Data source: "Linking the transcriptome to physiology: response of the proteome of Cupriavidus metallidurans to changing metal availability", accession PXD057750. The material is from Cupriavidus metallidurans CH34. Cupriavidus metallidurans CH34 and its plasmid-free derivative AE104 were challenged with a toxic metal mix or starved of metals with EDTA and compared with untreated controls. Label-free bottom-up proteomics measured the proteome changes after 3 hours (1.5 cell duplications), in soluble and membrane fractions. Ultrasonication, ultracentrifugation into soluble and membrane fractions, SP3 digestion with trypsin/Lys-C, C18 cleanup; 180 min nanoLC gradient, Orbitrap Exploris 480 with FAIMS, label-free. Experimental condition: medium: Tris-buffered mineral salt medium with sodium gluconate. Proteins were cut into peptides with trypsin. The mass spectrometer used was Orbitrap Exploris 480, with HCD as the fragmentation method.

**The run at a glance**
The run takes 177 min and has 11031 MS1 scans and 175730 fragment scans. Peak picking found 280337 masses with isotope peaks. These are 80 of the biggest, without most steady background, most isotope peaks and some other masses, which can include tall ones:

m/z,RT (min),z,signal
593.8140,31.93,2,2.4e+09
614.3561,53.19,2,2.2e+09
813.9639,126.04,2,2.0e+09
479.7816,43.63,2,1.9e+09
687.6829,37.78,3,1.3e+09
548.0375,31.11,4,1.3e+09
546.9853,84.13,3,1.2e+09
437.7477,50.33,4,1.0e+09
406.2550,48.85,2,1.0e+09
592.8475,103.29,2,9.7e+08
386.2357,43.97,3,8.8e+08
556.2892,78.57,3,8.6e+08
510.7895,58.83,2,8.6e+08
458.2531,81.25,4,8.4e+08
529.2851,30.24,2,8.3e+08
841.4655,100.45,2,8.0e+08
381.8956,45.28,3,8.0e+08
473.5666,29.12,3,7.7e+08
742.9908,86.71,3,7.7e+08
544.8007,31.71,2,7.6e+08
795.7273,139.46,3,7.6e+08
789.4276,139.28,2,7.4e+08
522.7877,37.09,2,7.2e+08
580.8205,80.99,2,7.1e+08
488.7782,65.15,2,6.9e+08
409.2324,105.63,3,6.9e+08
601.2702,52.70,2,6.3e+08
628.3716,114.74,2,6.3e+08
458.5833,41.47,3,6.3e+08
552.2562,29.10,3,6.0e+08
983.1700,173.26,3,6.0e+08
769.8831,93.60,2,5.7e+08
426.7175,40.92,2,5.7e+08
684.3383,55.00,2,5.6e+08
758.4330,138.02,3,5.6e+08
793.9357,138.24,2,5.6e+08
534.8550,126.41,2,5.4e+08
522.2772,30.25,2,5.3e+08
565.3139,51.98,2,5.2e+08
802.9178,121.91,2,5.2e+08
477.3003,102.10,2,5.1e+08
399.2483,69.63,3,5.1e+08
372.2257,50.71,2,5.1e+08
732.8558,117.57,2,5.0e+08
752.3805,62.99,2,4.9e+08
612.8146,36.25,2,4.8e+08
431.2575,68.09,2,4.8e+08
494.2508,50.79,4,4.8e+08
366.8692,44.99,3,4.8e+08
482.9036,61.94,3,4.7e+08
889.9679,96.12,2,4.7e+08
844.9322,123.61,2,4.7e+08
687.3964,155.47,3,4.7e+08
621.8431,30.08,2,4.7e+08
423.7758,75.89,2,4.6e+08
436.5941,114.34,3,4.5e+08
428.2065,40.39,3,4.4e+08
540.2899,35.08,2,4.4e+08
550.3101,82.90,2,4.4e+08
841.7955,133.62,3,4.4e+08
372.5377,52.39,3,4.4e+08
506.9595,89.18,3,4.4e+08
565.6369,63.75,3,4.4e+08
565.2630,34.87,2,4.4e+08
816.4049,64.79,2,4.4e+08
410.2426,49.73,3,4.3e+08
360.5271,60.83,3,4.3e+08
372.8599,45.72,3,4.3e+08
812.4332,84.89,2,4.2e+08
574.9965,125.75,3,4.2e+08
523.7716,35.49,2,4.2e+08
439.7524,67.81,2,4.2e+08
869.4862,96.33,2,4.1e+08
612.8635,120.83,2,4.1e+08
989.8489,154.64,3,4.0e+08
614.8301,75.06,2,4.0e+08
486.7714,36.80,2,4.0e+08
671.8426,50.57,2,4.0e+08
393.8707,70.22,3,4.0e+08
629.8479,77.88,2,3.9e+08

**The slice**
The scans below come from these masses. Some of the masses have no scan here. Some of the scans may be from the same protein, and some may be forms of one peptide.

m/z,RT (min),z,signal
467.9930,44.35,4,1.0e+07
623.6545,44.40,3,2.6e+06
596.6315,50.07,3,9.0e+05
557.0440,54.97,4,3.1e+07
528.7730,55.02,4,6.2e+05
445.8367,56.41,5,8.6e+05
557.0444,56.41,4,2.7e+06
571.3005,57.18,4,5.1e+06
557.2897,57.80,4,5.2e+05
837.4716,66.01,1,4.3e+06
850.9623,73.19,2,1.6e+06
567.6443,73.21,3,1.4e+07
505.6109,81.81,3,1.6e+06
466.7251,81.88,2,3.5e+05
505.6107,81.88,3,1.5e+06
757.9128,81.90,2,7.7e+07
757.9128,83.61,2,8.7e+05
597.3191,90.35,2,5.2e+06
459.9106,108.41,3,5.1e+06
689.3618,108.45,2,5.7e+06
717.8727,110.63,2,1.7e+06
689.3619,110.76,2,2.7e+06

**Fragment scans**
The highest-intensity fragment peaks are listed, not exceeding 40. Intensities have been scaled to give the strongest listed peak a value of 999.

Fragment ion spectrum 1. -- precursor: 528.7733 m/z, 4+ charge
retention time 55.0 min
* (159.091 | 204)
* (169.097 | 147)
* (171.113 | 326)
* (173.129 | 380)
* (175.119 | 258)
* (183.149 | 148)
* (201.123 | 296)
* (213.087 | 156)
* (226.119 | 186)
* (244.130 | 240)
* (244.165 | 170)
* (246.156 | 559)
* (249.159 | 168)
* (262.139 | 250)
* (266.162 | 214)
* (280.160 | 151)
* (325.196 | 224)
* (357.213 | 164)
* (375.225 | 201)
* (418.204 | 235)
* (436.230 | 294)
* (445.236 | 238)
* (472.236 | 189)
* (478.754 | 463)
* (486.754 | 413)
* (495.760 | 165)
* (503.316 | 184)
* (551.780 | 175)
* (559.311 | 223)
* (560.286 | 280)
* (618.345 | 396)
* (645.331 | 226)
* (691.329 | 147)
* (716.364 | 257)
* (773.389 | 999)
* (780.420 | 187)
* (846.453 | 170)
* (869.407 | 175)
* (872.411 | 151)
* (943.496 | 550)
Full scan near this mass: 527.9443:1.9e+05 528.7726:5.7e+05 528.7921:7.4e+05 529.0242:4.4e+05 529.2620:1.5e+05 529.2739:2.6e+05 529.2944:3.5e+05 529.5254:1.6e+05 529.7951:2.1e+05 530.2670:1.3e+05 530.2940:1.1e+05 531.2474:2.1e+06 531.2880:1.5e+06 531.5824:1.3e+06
Peaks accounted for: 169.097 is b2, 244.130 is y2-H2O, 262.139 is y2, 280.160 is b5++, 325.196 is b3, 357.213 is y3-H2O, 375.225 is y3, 436.230 is b8-H2O++, 445.236 is b8++, 486.754 is b9-H2O++, 495.760 is b9++, 503.316 is y4, 559.311 is b5, 560.286 is b10++, 618.345 is y5, 691.329 is b12++, 846.453 is y7
Ranked matches:
* PARPHTTQTEFDIDKIDK (99%)
Source protein: Periplasmic L-asparaginase II (ansB, Q1LN10)

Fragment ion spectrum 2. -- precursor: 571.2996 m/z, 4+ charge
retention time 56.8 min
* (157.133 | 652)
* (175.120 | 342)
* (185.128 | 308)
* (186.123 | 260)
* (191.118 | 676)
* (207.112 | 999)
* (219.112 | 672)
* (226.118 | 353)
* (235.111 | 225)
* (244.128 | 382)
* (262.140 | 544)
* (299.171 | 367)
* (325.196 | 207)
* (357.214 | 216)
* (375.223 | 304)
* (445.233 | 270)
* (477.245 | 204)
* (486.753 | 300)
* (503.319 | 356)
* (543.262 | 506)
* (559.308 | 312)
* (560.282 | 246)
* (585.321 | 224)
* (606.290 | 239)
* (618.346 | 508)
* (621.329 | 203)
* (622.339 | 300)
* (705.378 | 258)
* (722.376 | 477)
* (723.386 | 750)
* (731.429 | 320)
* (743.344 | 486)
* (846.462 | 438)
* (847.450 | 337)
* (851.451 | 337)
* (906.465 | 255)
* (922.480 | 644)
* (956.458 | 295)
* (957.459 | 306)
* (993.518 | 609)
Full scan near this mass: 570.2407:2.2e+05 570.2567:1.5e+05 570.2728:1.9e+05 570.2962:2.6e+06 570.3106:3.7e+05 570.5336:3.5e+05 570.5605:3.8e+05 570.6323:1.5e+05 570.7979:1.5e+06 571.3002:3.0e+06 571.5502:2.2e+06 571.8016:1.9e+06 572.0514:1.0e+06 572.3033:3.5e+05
Peaks accounted for: 244.128 is y2-H2O, 262.140 is y2, 325.196 is internal-PAR, 357.214 is y3-H2O, 375.223 is y3, 503.319 is y4, 618.346 is y5, 731.429 is y6, 846.462 is y7, 993.518 is y8
Ranked matches:
* LPARPH(+57.02)TTQTEFDIDKIDK (20%)
* (+57.02)-LPARPHTTQTEFDIDKIDK (15%)
Too few site-determining ions to place the modification firmly.
Source protein: Periplasmic L-asparaginase II (ansB, Q1LN10), if the peptide is right

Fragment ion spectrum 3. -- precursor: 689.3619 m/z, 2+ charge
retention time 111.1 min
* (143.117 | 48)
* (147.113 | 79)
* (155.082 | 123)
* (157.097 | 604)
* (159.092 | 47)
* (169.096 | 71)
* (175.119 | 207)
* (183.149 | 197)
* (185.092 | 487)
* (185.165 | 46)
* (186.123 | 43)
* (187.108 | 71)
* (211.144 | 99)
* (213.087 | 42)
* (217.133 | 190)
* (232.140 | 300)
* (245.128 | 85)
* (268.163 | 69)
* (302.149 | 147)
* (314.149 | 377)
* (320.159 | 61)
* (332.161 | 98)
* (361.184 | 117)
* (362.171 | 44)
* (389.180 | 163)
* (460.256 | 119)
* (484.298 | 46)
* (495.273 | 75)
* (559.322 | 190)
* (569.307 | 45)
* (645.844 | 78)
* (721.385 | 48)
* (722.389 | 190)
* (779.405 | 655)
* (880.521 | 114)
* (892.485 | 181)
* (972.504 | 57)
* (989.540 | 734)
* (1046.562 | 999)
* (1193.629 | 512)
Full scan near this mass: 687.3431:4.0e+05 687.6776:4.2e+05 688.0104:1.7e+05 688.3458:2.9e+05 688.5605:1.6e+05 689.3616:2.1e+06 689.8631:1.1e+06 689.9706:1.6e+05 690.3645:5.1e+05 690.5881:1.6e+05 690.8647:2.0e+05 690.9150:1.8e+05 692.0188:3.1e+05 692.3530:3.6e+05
Peaks accounted for: 155.082 is internal-GP, 157.097 is a2, 175.119 is y1, 183.149 is internal-PL-CO, 185.092 is b2, 211.144 is internal-PL, 217.133 is internal-PF-CO, 232.140 is y2, 245.128 is internal-PF, 268.163 is internal-GPL, 302.149 is internal-PFG, 314.149 is b3-H2O, 320.159 is internal-GYV, 332.161 is b3, 361.184 is y3, 389.180 is b4, 460.256 is y4, 495.273 is y9++, 559.322 is y5, 569.307 is internal-PFGPLG, 645.844 is y12++, 722.389 is y6, 779.405 is y7, 892.485 is y8, 972.504 is y9-NH3, 989.540 is y9, 1046.562 is y10, 1193.629 is y11
Ranked matches:
* SPFGPLGYVVEGR (99%)
Source protein: Periplasmic L-asparaginase II (ansB, Q1LN10)

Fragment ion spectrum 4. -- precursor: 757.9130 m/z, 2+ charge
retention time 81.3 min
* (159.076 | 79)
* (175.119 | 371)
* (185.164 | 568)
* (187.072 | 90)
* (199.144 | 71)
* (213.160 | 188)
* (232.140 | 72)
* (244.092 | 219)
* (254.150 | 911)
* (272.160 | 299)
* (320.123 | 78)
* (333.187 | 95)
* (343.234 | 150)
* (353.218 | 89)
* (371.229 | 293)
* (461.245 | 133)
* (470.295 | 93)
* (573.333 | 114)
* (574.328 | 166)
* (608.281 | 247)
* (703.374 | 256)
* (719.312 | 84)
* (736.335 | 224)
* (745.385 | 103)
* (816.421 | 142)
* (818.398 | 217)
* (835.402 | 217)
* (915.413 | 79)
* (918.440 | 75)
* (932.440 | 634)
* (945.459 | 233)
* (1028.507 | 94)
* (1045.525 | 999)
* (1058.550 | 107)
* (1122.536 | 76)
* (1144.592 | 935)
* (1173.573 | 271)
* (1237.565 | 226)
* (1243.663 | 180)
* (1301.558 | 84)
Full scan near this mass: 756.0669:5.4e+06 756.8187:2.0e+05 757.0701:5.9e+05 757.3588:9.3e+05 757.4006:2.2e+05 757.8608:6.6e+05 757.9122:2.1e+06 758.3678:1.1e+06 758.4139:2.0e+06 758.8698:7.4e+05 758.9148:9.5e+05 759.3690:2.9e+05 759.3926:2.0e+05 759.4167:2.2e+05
Peaks accounted for: 159.076 is b2, 175.119 is y1, 185.164 is internal-LV-CO, 199.144 is internal-VV, 213.160 is internal-LV, 232.140 is y2, 254.150 is b3-H2O, 272.160 is b3, 333.187 is y3, 343.234 is a4, 353.218 is b4-H2O, 371.229 is b4, 461.245 is y4, 470.295 is b5, 574.328 is y5, 703.374 is y6, 818.398 is y7, 915.413 is y8-NH3, 932.440 is y8, 1028.507 is y9-NH3, 1045.525 is y9, 1144.592 is y10, 1243.663 is y11
Ranked matches:
* GTLVVLNDEIQTGR (99%)
Source protein: Periplasmic L-asparaginase II (ansB, Q1LN10)

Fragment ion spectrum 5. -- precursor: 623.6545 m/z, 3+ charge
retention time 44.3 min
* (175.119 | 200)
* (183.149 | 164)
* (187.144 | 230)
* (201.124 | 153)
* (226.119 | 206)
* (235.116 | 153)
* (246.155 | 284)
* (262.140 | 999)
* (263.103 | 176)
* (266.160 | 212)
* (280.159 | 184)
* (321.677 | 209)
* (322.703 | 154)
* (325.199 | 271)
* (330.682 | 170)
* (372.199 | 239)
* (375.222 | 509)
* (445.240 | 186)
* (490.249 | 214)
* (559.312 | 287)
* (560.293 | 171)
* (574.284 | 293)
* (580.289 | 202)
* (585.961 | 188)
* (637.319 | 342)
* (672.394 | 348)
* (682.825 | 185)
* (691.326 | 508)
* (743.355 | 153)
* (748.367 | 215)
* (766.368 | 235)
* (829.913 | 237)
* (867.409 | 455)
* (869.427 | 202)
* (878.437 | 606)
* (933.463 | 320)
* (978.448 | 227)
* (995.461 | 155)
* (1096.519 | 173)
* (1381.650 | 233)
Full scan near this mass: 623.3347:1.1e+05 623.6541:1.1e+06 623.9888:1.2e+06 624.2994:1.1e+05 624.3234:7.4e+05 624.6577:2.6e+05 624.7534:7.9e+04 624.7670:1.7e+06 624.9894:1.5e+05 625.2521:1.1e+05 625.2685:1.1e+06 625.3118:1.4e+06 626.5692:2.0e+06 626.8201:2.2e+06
Peaks accounted for: 183.149 is a2, 262.140 is y2, 263.103 is internal-FD, 325.199 is internal-PAR, 375.222 is y3, 490.249 is y4, 559.312 is internal-PARPH, 585.961 is y15+++, 637.319 is y5, 672.394 is b6, 766.368 is y6, 829.913 is y14++, 867.409 is y7, 869.427 is y15-H2O++, 878.437 is y15++, 978.448 is y8-NH3, 995.461 is y8, 1096.519 is y9
Ranked matches:
* LPARPHTTQTEFDIDK (99%)
Source protein: Periplasmic L-asparaginase II (ansB, Q1LN10)

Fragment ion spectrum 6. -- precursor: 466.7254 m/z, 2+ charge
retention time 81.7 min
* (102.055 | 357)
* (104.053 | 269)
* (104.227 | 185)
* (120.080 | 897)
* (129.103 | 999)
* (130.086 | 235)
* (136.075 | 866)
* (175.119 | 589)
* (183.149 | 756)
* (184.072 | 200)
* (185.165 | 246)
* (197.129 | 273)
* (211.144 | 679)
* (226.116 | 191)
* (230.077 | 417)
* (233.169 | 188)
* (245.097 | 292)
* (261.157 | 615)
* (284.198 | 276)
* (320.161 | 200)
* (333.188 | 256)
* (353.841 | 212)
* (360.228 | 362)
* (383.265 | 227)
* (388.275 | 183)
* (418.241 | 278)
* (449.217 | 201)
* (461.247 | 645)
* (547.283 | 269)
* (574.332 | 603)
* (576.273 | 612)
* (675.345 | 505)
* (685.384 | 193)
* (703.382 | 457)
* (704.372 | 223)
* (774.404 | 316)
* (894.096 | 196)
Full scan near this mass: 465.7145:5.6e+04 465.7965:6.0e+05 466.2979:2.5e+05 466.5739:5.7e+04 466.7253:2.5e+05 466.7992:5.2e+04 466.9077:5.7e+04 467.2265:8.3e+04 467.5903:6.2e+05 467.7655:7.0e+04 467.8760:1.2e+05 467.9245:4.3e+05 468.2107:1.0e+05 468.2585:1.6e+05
Compared with scan 4, this peptide measures about 582.38 Da lighter. The two peak together, so the shorter may have broken off the longer in the ion source. Shared peaks include that scan's y1, y3, y4 and y5.
Peaks accounted for: 102.055 is imm(E), 175.119 is y1, 230.077 is b2, 333.188 is y3, 461.247 is y4, 574.332 is y5
Ranked matches:
* NDEIQTGR (99%)
Source protein: Periplasmic L-asparaginase II (ansB, Q1LN10)

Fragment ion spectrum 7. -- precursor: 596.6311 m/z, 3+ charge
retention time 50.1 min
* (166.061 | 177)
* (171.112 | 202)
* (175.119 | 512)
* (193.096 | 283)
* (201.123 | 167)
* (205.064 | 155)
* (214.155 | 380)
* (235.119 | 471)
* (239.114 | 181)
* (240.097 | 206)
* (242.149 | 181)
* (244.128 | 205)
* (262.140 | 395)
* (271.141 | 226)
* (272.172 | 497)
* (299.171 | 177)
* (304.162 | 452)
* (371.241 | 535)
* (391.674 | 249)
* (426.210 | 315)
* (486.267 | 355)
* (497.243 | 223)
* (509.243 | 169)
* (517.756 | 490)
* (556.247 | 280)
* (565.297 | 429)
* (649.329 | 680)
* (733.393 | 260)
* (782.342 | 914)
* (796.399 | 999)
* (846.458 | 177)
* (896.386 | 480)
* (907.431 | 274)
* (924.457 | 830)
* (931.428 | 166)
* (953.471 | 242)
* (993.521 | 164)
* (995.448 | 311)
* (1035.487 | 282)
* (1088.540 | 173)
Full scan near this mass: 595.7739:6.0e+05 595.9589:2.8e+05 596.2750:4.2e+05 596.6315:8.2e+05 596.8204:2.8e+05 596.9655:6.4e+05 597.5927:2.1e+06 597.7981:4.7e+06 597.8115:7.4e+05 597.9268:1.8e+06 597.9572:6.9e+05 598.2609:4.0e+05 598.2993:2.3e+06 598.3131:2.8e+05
Against scan 1, the neutral mass is about 324.19 Da lighter. The peaks in common include scan 1's y2 and y7. Shifted by that mass: scan 1's b5 to 235.119 (b2 here).
Peaks accounted for: 235.119 is b2, 244.128 is y2-H2O, 262.140 is y2, 846.458 is y7, 993.521 is y8
Ranked matches:
* PHTTQTEFDIDKIDK (75%)
Source protein: Periplasmic L-asparaginase II (ansB, Q1LN10), if the peptide is right

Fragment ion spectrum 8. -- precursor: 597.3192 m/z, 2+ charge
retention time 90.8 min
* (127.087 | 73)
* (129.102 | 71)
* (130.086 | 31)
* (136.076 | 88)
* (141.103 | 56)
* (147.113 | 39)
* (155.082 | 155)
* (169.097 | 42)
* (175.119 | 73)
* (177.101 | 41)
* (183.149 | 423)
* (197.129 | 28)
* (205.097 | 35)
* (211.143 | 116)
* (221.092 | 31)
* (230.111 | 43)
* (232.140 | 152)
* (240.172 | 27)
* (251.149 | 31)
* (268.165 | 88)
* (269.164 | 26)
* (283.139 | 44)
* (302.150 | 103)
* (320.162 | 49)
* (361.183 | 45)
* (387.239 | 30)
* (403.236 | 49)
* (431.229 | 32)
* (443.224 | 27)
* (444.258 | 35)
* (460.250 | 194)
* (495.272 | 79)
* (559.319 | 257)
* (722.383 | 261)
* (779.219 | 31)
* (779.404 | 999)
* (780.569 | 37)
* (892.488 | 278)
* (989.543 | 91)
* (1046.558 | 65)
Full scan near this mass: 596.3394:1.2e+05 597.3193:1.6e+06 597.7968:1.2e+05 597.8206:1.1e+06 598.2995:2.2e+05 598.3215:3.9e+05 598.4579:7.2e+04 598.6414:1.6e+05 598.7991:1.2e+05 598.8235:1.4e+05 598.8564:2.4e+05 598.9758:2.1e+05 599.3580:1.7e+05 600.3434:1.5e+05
Compared with scan 3, this peptide measures about 184.09 Da lighter. Recurring here: that scan's y4, y5, y6, y7, y8, y9, y9++ and y10. Moved by the same mass: that scan's b4 to 205.097 (b2 here).
Peaks accounted for: 127.087 is internal-GP-CO, 136.076 is imm(Y), 155.082 is internal-GP, 175.119 is y1, 177.101 is a2, 183.149 is internal-PL-CO, 205.097 is b2, 211.143 is internal-PL, 221.092 is internal-GY, 232.140 is y2, 268.165 is internal-GPL, 302.150 is b3, 320.162 is internal-GYV, 361.183 is y3, 431.229 is internal-PLGY, 443.224 is y4-NH3, 460.250 is y4, 495.272 is y9++, 559.319 is y5, 722.383 is y6, 779.404 is y7, 892.488 is y8, 989.543 is y9, 1046.558 is y10
Ranked matches:
* FGPLGYVVEGR (99%)
Source protein: Periplasmic L-asparaginase II (ansB, Q1LN10)

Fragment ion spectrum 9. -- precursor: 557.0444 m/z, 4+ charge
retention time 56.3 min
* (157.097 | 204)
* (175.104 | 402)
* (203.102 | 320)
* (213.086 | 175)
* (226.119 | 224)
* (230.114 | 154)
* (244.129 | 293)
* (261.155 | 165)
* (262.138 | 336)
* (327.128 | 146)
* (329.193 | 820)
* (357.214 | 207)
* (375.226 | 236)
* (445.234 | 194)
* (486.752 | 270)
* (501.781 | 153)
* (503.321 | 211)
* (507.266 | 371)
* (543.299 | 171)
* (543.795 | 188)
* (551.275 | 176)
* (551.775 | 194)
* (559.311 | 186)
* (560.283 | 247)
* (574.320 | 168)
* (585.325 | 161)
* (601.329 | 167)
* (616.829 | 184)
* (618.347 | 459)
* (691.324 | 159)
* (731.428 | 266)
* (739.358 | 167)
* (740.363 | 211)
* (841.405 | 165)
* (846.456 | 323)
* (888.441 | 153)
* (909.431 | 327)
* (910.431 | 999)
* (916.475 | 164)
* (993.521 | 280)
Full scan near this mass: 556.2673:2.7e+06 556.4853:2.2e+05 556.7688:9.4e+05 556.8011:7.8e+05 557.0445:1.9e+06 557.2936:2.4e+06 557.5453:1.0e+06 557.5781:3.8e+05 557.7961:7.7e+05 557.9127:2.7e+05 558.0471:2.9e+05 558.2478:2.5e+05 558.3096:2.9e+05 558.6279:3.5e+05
Compared with scan 1, the neutral mass is about 113.08 Da heavier. Recurring here: that scan's y2, y3, y4, y5 and y7. Moved by the same mass, divided by the ion's charge: that scan's b8++ to 501.781 (b9++ here), b10++ to 616.829 (b11++ here).
Peaks accounted for: 244.129 is y2-H2O, 262.138 is y2, 357.214 is y3-H2O, 375.226 is y3, 486.752 is y16++++, 501.781 is b9++, 503.321 is y4, 543.299 is b10-H2O++, 543.795 is b10-NH3++, 559.311 is internal-PARPH, 601.329 is y5-NH3, 616.829 is b11++, 618.347 is y5, 731.428 is y6, 739.358 is b13-NH3++, 846.456 is y7, 993.521 is y8
Ranked matches:
* LPARPHTTQTEFDIDKIDK (90%)
Source protein: Periplasmic L-asparaginase II (ansB, Q1LN10)

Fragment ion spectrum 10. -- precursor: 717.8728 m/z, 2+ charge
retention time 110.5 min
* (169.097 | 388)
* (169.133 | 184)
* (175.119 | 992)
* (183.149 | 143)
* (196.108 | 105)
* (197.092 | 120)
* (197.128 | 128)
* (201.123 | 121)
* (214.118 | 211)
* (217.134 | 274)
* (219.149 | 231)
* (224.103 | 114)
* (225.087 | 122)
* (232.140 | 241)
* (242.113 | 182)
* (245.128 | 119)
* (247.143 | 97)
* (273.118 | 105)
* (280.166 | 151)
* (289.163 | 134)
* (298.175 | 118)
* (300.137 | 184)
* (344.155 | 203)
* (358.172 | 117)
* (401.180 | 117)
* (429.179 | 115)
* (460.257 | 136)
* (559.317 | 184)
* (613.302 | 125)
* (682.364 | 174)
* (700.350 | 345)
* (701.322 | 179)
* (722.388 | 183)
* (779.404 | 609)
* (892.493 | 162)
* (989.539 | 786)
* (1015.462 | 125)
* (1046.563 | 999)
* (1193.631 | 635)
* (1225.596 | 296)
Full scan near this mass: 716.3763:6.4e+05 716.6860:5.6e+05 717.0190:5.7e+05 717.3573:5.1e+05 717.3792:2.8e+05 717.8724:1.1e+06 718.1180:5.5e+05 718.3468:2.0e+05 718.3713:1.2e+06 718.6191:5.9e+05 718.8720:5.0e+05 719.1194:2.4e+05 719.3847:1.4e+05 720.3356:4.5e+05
Compared with scan 3, the neutral mass is about 57.02 Da heavier. Recurring here: that scan's y4, y5, y6, y7, y8, y9, y10 and y11. Shifted by that mass: that scan's b2 to 242.113.
Peaks accounted for: 175.119 is y1, 214.118 is a2, 217.134 is internal-PF-CO, 224.103 is b2-H2O, 232.140 is y2, 242.113 is b2, 245.128 is internal-PF, 344.155 is y3-NH3, 460.257 is y4, 559.317 is y5, 722.388 is y6, 779.404 is y7, 892.493 is y8, 989.539 is y9, 1046.563 is y10, 1193.631 is y11
Ranked matches:
* (+57.02)-SPFGPLGYVVEGR (65%)
Source protein: Periplasmic L-asparaginase II (ansB, Q1LN10), if the peptide is right

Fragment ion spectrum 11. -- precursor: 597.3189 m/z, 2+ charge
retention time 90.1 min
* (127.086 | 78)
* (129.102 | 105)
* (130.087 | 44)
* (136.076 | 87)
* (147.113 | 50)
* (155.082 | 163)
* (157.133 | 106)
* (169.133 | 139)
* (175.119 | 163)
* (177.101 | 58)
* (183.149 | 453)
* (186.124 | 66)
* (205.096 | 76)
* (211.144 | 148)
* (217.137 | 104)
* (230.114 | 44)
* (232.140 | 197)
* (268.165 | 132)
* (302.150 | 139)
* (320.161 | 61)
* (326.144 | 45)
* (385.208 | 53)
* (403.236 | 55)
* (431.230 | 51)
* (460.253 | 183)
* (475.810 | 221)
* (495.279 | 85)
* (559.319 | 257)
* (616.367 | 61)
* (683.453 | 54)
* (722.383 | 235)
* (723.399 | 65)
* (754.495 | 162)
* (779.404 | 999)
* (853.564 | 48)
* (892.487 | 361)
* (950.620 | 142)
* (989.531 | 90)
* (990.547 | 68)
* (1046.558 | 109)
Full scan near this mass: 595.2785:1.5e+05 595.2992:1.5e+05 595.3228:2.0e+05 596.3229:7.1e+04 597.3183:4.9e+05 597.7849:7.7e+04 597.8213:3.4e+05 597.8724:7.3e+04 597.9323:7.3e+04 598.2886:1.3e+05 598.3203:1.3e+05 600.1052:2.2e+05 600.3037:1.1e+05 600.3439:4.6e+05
The same precursor as scan 8. Shared peaks include that scan's y2, y4, y5, y6, y7, y8, y9++ and y10.
Peaks accounted for: 127.086 is internal-GP-CO, 136.076 is imm(Y), 155.082 is internal-GP, 175.119 is y1, 177.101 is a2, 183.149 is internal-PL-CO, 205.096 is b2, 211.144 is internal-PL, 232.140 is y2, 268.165 is internal-GPL, 302.150 is b3, 320.161 is internal-GYV, 385.208 is internal-VVEG, 431.230 is internal-PLGY, 460.253 is y4, 495.279 is y9++, 559.319 is y5, 722.383 is y6, 779.404 is y7, 892.487 is y8, 1046.558 is y10
Ranked matches:
* FGPLGYVVEGR (99%)
Source protein: Periplasmic L-asparaginase II (ansB, Q1LN10)

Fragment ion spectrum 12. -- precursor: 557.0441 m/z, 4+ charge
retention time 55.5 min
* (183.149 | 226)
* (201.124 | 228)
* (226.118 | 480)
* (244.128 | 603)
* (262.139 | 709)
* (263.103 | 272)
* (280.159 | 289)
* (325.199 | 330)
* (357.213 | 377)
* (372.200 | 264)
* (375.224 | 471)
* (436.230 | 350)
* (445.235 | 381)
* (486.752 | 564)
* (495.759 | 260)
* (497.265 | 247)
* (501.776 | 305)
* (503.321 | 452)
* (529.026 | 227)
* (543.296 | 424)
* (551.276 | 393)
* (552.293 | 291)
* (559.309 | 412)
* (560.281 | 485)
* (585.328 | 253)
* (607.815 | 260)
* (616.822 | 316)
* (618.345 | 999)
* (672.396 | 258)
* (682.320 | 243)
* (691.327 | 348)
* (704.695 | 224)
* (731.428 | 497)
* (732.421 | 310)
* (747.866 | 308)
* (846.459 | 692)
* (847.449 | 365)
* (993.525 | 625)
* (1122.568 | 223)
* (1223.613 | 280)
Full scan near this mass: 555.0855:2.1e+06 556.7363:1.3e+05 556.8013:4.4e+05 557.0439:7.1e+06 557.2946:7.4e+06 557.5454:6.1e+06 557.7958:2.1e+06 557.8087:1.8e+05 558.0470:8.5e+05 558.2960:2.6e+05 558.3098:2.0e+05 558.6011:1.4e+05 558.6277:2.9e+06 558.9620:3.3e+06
Same precursor as scan 9. The peaks in common include that scan's y2, y3, y4, y5, y6, y7, y8 and y16++++.
Peaks accounted for: 183.149 is a2, 244.128 is y2-H2O, 262.139 is y2, 263.103 is internal-FD, 325.199 is internal-PAR, 357.213 is y3-H2O, 375.224 is y3, 486.752 is y16++++, 497.265 is y8++, 501.776 is b9++, 503.321 is y4, 543.296 is b10-H2O++, 559.309 is internal-PARPH, 607.815 is b11-H2O++, 616.822 is b11++, 618.345 is y5, 672.396 is b6, 704.695 is y18+++, 731.428 is y6, 747.866 is b13++, 846.459 is y7, 993.525 is y8, 1122.568 is y9, 1223.613 is y10
Ranked matches:
* LPARPHTTQTEFDIDKIDK (99%)
Source protein: Periplasmic L-asparaginase II (ansB, Q1LN10)

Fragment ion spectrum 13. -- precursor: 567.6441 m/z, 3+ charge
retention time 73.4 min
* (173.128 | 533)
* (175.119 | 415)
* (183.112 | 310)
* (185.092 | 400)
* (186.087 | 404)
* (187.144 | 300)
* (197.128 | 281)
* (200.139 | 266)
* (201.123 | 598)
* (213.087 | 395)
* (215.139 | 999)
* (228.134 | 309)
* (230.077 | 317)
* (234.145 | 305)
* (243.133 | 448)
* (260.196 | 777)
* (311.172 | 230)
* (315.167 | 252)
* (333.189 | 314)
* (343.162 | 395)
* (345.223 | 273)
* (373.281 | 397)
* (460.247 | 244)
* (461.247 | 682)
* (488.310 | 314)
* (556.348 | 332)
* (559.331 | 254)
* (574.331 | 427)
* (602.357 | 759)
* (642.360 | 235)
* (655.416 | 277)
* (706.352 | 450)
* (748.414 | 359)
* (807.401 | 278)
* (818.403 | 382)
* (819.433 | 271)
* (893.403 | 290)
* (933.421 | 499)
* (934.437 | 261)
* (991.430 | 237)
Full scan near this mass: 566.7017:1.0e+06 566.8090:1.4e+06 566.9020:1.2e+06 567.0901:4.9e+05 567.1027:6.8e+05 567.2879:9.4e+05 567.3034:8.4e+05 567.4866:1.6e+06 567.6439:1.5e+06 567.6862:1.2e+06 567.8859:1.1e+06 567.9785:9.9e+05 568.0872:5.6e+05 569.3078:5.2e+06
Against scan 4, the neutral mass is about 186.10 Da heavier. The peaks in common include that scan's y1, y3, y4, y5 and y7.
Peaks accounted for: 175.119 is y1, 333.189 is y3, 461.247 is y4, 556.348 is b6, 574.331 is y5, 655.416 is b7, 818.403 is y7, 933.421 is y8
Ranked matches:
* GKGTLVVLN(+0.98)DEIQTGR (99%)
Source protein: Periplasmic L-asparaginase II (ansB, Q1LN10)

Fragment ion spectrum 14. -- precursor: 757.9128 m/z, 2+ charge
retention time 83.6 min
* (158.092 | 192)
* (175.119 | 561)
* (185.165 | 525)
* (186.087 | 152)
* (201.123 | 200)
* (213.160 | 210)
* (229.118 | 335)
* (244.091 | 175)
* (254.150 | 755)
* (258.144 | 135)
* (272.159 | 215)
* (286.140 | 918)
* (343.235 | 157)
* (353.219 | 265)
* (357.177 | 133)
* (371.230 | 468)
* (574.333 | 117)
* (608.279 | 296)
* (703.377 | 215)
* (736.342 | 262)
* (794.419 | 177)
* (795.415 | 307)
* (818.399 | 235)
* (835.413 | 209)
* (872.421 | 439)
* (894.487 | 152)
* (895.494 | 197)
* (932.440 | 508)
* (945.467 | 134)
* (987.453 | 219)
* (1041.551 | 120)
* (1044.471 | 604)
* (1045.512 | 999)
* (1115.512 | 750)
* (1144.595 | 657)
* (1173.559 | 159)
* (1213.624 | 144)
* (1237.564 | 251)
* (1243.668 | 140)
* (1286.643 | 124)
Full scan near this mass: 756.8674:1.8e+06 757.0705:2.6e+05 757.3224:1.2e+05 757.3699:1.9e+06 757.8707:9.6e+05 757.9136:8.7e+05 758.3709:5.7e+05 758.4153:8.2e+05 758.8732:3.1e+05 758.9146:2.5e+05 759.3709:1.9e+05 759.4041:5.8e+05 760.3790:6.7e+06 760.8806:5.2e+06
The same precursor as scan 4, but 2 min later. Recurring here: that scan's y1, y5, y6, y7, y8, y9, y10 and y11.
Peaks accounted for: 158.092 is y1-NH3, 175.119 is y1, 185.165 is internal-LV-CO, 213.160 is internal-LV, 254.150 is b3-H2O, 272.159 is b3, 343.235 is a4, 353.219 is b4-H2O, 371.230 is b4, 574.333 is y5, 703.377 is y6, 795.415 is b8-NH3, 818.399 is y7, 932.440 is y8, 1045.512 is y9, 1144.595 is y10, 1243.668 is y11
Ranked matches:
* GTLVVLNDEIQTGR (99%)
Source protein: Periplasmic L-asparaginase II (ansB, Q1LN10)

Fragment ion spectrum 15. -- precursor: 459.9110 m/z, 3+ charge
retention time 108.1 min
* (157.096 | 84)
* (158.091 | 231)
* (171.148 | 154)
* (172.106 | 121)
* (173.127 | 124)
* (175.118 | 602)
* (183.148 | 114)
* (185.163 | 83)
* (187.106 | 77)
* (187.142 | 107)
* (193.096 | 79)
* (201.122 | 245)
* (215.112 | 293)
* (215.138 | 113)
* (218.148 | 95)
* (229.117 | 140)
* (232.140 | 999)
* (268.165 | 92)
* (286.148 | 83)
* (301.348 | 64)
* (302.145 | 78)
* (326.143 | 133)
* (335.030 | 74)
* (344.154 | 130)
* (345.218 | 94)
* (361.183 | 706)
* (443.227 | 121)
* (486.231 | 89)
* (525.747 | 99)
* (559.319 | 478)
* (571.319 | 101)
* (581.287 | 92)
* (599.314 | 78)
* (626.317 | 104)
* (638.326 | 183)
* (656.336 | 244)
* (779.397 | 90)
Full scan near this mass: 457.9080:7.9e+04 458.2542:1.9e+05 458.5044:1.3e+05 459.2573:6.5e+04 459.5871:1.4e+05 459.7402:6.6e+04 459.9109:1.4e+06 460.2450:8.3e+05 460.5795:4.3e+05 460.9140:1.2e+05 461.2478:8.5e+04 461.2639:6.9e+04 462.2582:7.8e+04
The same neutral mass as scan 3, in a different charge state, but 3 min earlier. Recurring here: that scan's y1, y2, y3, y5 and y7.
Peaks accounted for: 157.096 is a2, 158.091 is y1-NH3, 175.118 is y1, 201.122 is internal-VE-CO, 215.112 is y2-NH3, 229.117 is internal-VE, 232.140 is y2, 268.165 is internal-GPL, 344.154 is y3-NH3, 361.183 is y3, 443.227 is y4-NH3, 486.231 is b5, 559.319 is y5, 571.319 is a6, 599.314 is b6, 638.326 is b7-H2O, 656.336 is b7, 779.397 is y7
Ranked matches:
* SPFGPLGYVVEGR (99%)
Source protein: Periplasmic L-asparaginase II (ansB, Q1LN10)

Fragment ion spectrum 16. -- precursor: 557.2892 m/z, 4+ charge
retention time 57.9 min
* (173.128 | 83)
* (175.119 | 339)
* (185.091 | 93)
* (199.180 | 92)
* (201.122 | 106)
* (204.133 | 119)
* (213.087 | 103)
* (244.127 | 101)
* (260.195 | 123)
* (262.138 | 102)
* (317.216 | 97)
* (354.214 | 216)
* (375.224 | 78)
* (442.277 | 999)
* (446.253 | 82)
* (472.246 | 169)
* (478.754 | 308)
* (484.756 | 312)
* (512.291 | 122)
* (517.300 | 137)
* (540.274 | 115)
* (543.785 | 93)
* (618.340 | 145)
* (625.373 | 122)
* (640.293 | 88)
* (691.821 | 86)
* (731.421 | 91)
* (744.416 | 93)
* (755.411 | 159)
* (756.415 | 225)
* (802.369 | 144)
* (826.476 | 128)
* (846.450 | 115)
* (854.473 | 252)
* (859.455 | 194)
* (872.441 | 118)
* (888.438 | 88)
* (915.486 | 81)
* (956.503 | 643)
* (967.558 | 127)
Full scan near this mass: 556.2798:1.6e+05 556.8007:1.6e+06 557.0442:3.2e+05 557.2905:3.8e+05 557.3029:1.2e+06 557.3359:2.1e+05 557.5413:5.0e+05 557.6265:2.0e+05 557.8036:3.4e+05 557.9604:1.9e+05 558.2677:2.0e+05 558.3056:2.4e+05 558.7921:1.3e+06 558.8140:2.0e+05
Relative to scan 9, the neutral mass is about 0.98 Da heavier. Recurring here: that scan's y2, y3, y5, y6 and y7.
Peaks accounted for: 244.127 is y2-H2O, 262.138 is y2, 375.224 is y3, 543.785 is b10-H2O++, 618.340 is y5, 731.421 is y6, 756.415 is b7-NH3, 846.450 is y7
Ranked matches:
* LPARPHTTQ(+0.98)TEFDIDKIDK (60%)
* LPAR(+0.98)PHTTQTEFDIDKIDK (5%)
Too few site-determining ions to place the modification firmly.
Source protein: Periplasmic L-asparaginase II (ansB, Q1LN10), if the peptide is right

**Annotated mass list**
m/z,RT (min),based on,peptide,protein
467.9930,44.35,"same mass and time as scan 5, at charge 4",LPARPHTTQTEFDIDK,ansB
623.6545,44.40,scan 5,LPARPHTTQTEFDIDK,ansB
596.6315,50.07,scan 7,PHTTQTEFDIDKIDK (uncertain),"ansB, if the peptide is right"
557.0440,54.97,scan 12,LPARPHTTQTEFDIDKIDK,ansB
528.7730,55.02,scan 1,PARPHTTQTEFDIDKIDK,ansB
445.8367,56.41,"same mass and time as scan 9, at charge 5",LPARPHTTQTEFDIDKIDK,ansB
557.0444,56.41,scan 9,LPARPHTTQTEFDIDKIDK,ansB
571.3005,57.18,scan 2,LPARPH(+57.02)TTQTEFDIDKIDK (only a guess),"ansB, if the peptide is right"
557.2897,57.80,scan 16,LPARPHTTQ(+0.98)TEFDIDKIDK (uncertain),"ansB, if the peptide is right"
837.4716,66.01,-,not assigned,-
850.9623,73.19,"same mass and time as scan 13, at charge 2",GKGTLVVLN(+0.98)DEIQTGR,ansB
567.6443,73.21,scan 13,GKGTLVVLN(+0.98)DEIQTGR,ansB
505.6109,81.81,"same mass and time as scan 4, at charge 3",GTLVVLNDEIQTGR,ansB
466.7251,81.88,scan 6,NDEIQTGR,ansB
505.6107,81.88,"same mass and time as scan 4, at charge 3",GTLVVLNDEIQTGR,ansB
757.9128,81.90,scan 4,GTLVVLNDEIQTGR,ansB
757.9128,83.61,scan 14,GTLVVLNDEIQTGR,ansB
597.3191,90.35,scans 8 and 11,FGPLGYVVEGR,ansB
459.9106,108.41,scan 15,SPFGPLGYVVEGR,ansB
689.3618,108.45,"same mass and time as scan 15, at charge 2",SPFGPLGYVVEGR,ansB
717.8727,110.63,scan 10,(+57.02)-SPFGPLGYVVEGR (uncertain),"ansB, if the peptide is right"
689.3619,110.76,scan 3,SPFGPLGYVVEGR,ansB

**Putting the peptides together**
- Scans 1, 3, 4, 5, 6, 8, 9, 11, 12, 13, 14 and 15: 8 peptides of Periplasmic L-asparaginase II (ansB, Q1LN10). These scans cover residues 193-208, 223-235 and 241-259 of its 375 residues. Scans 2, 7, 10 and 16 may belong here too.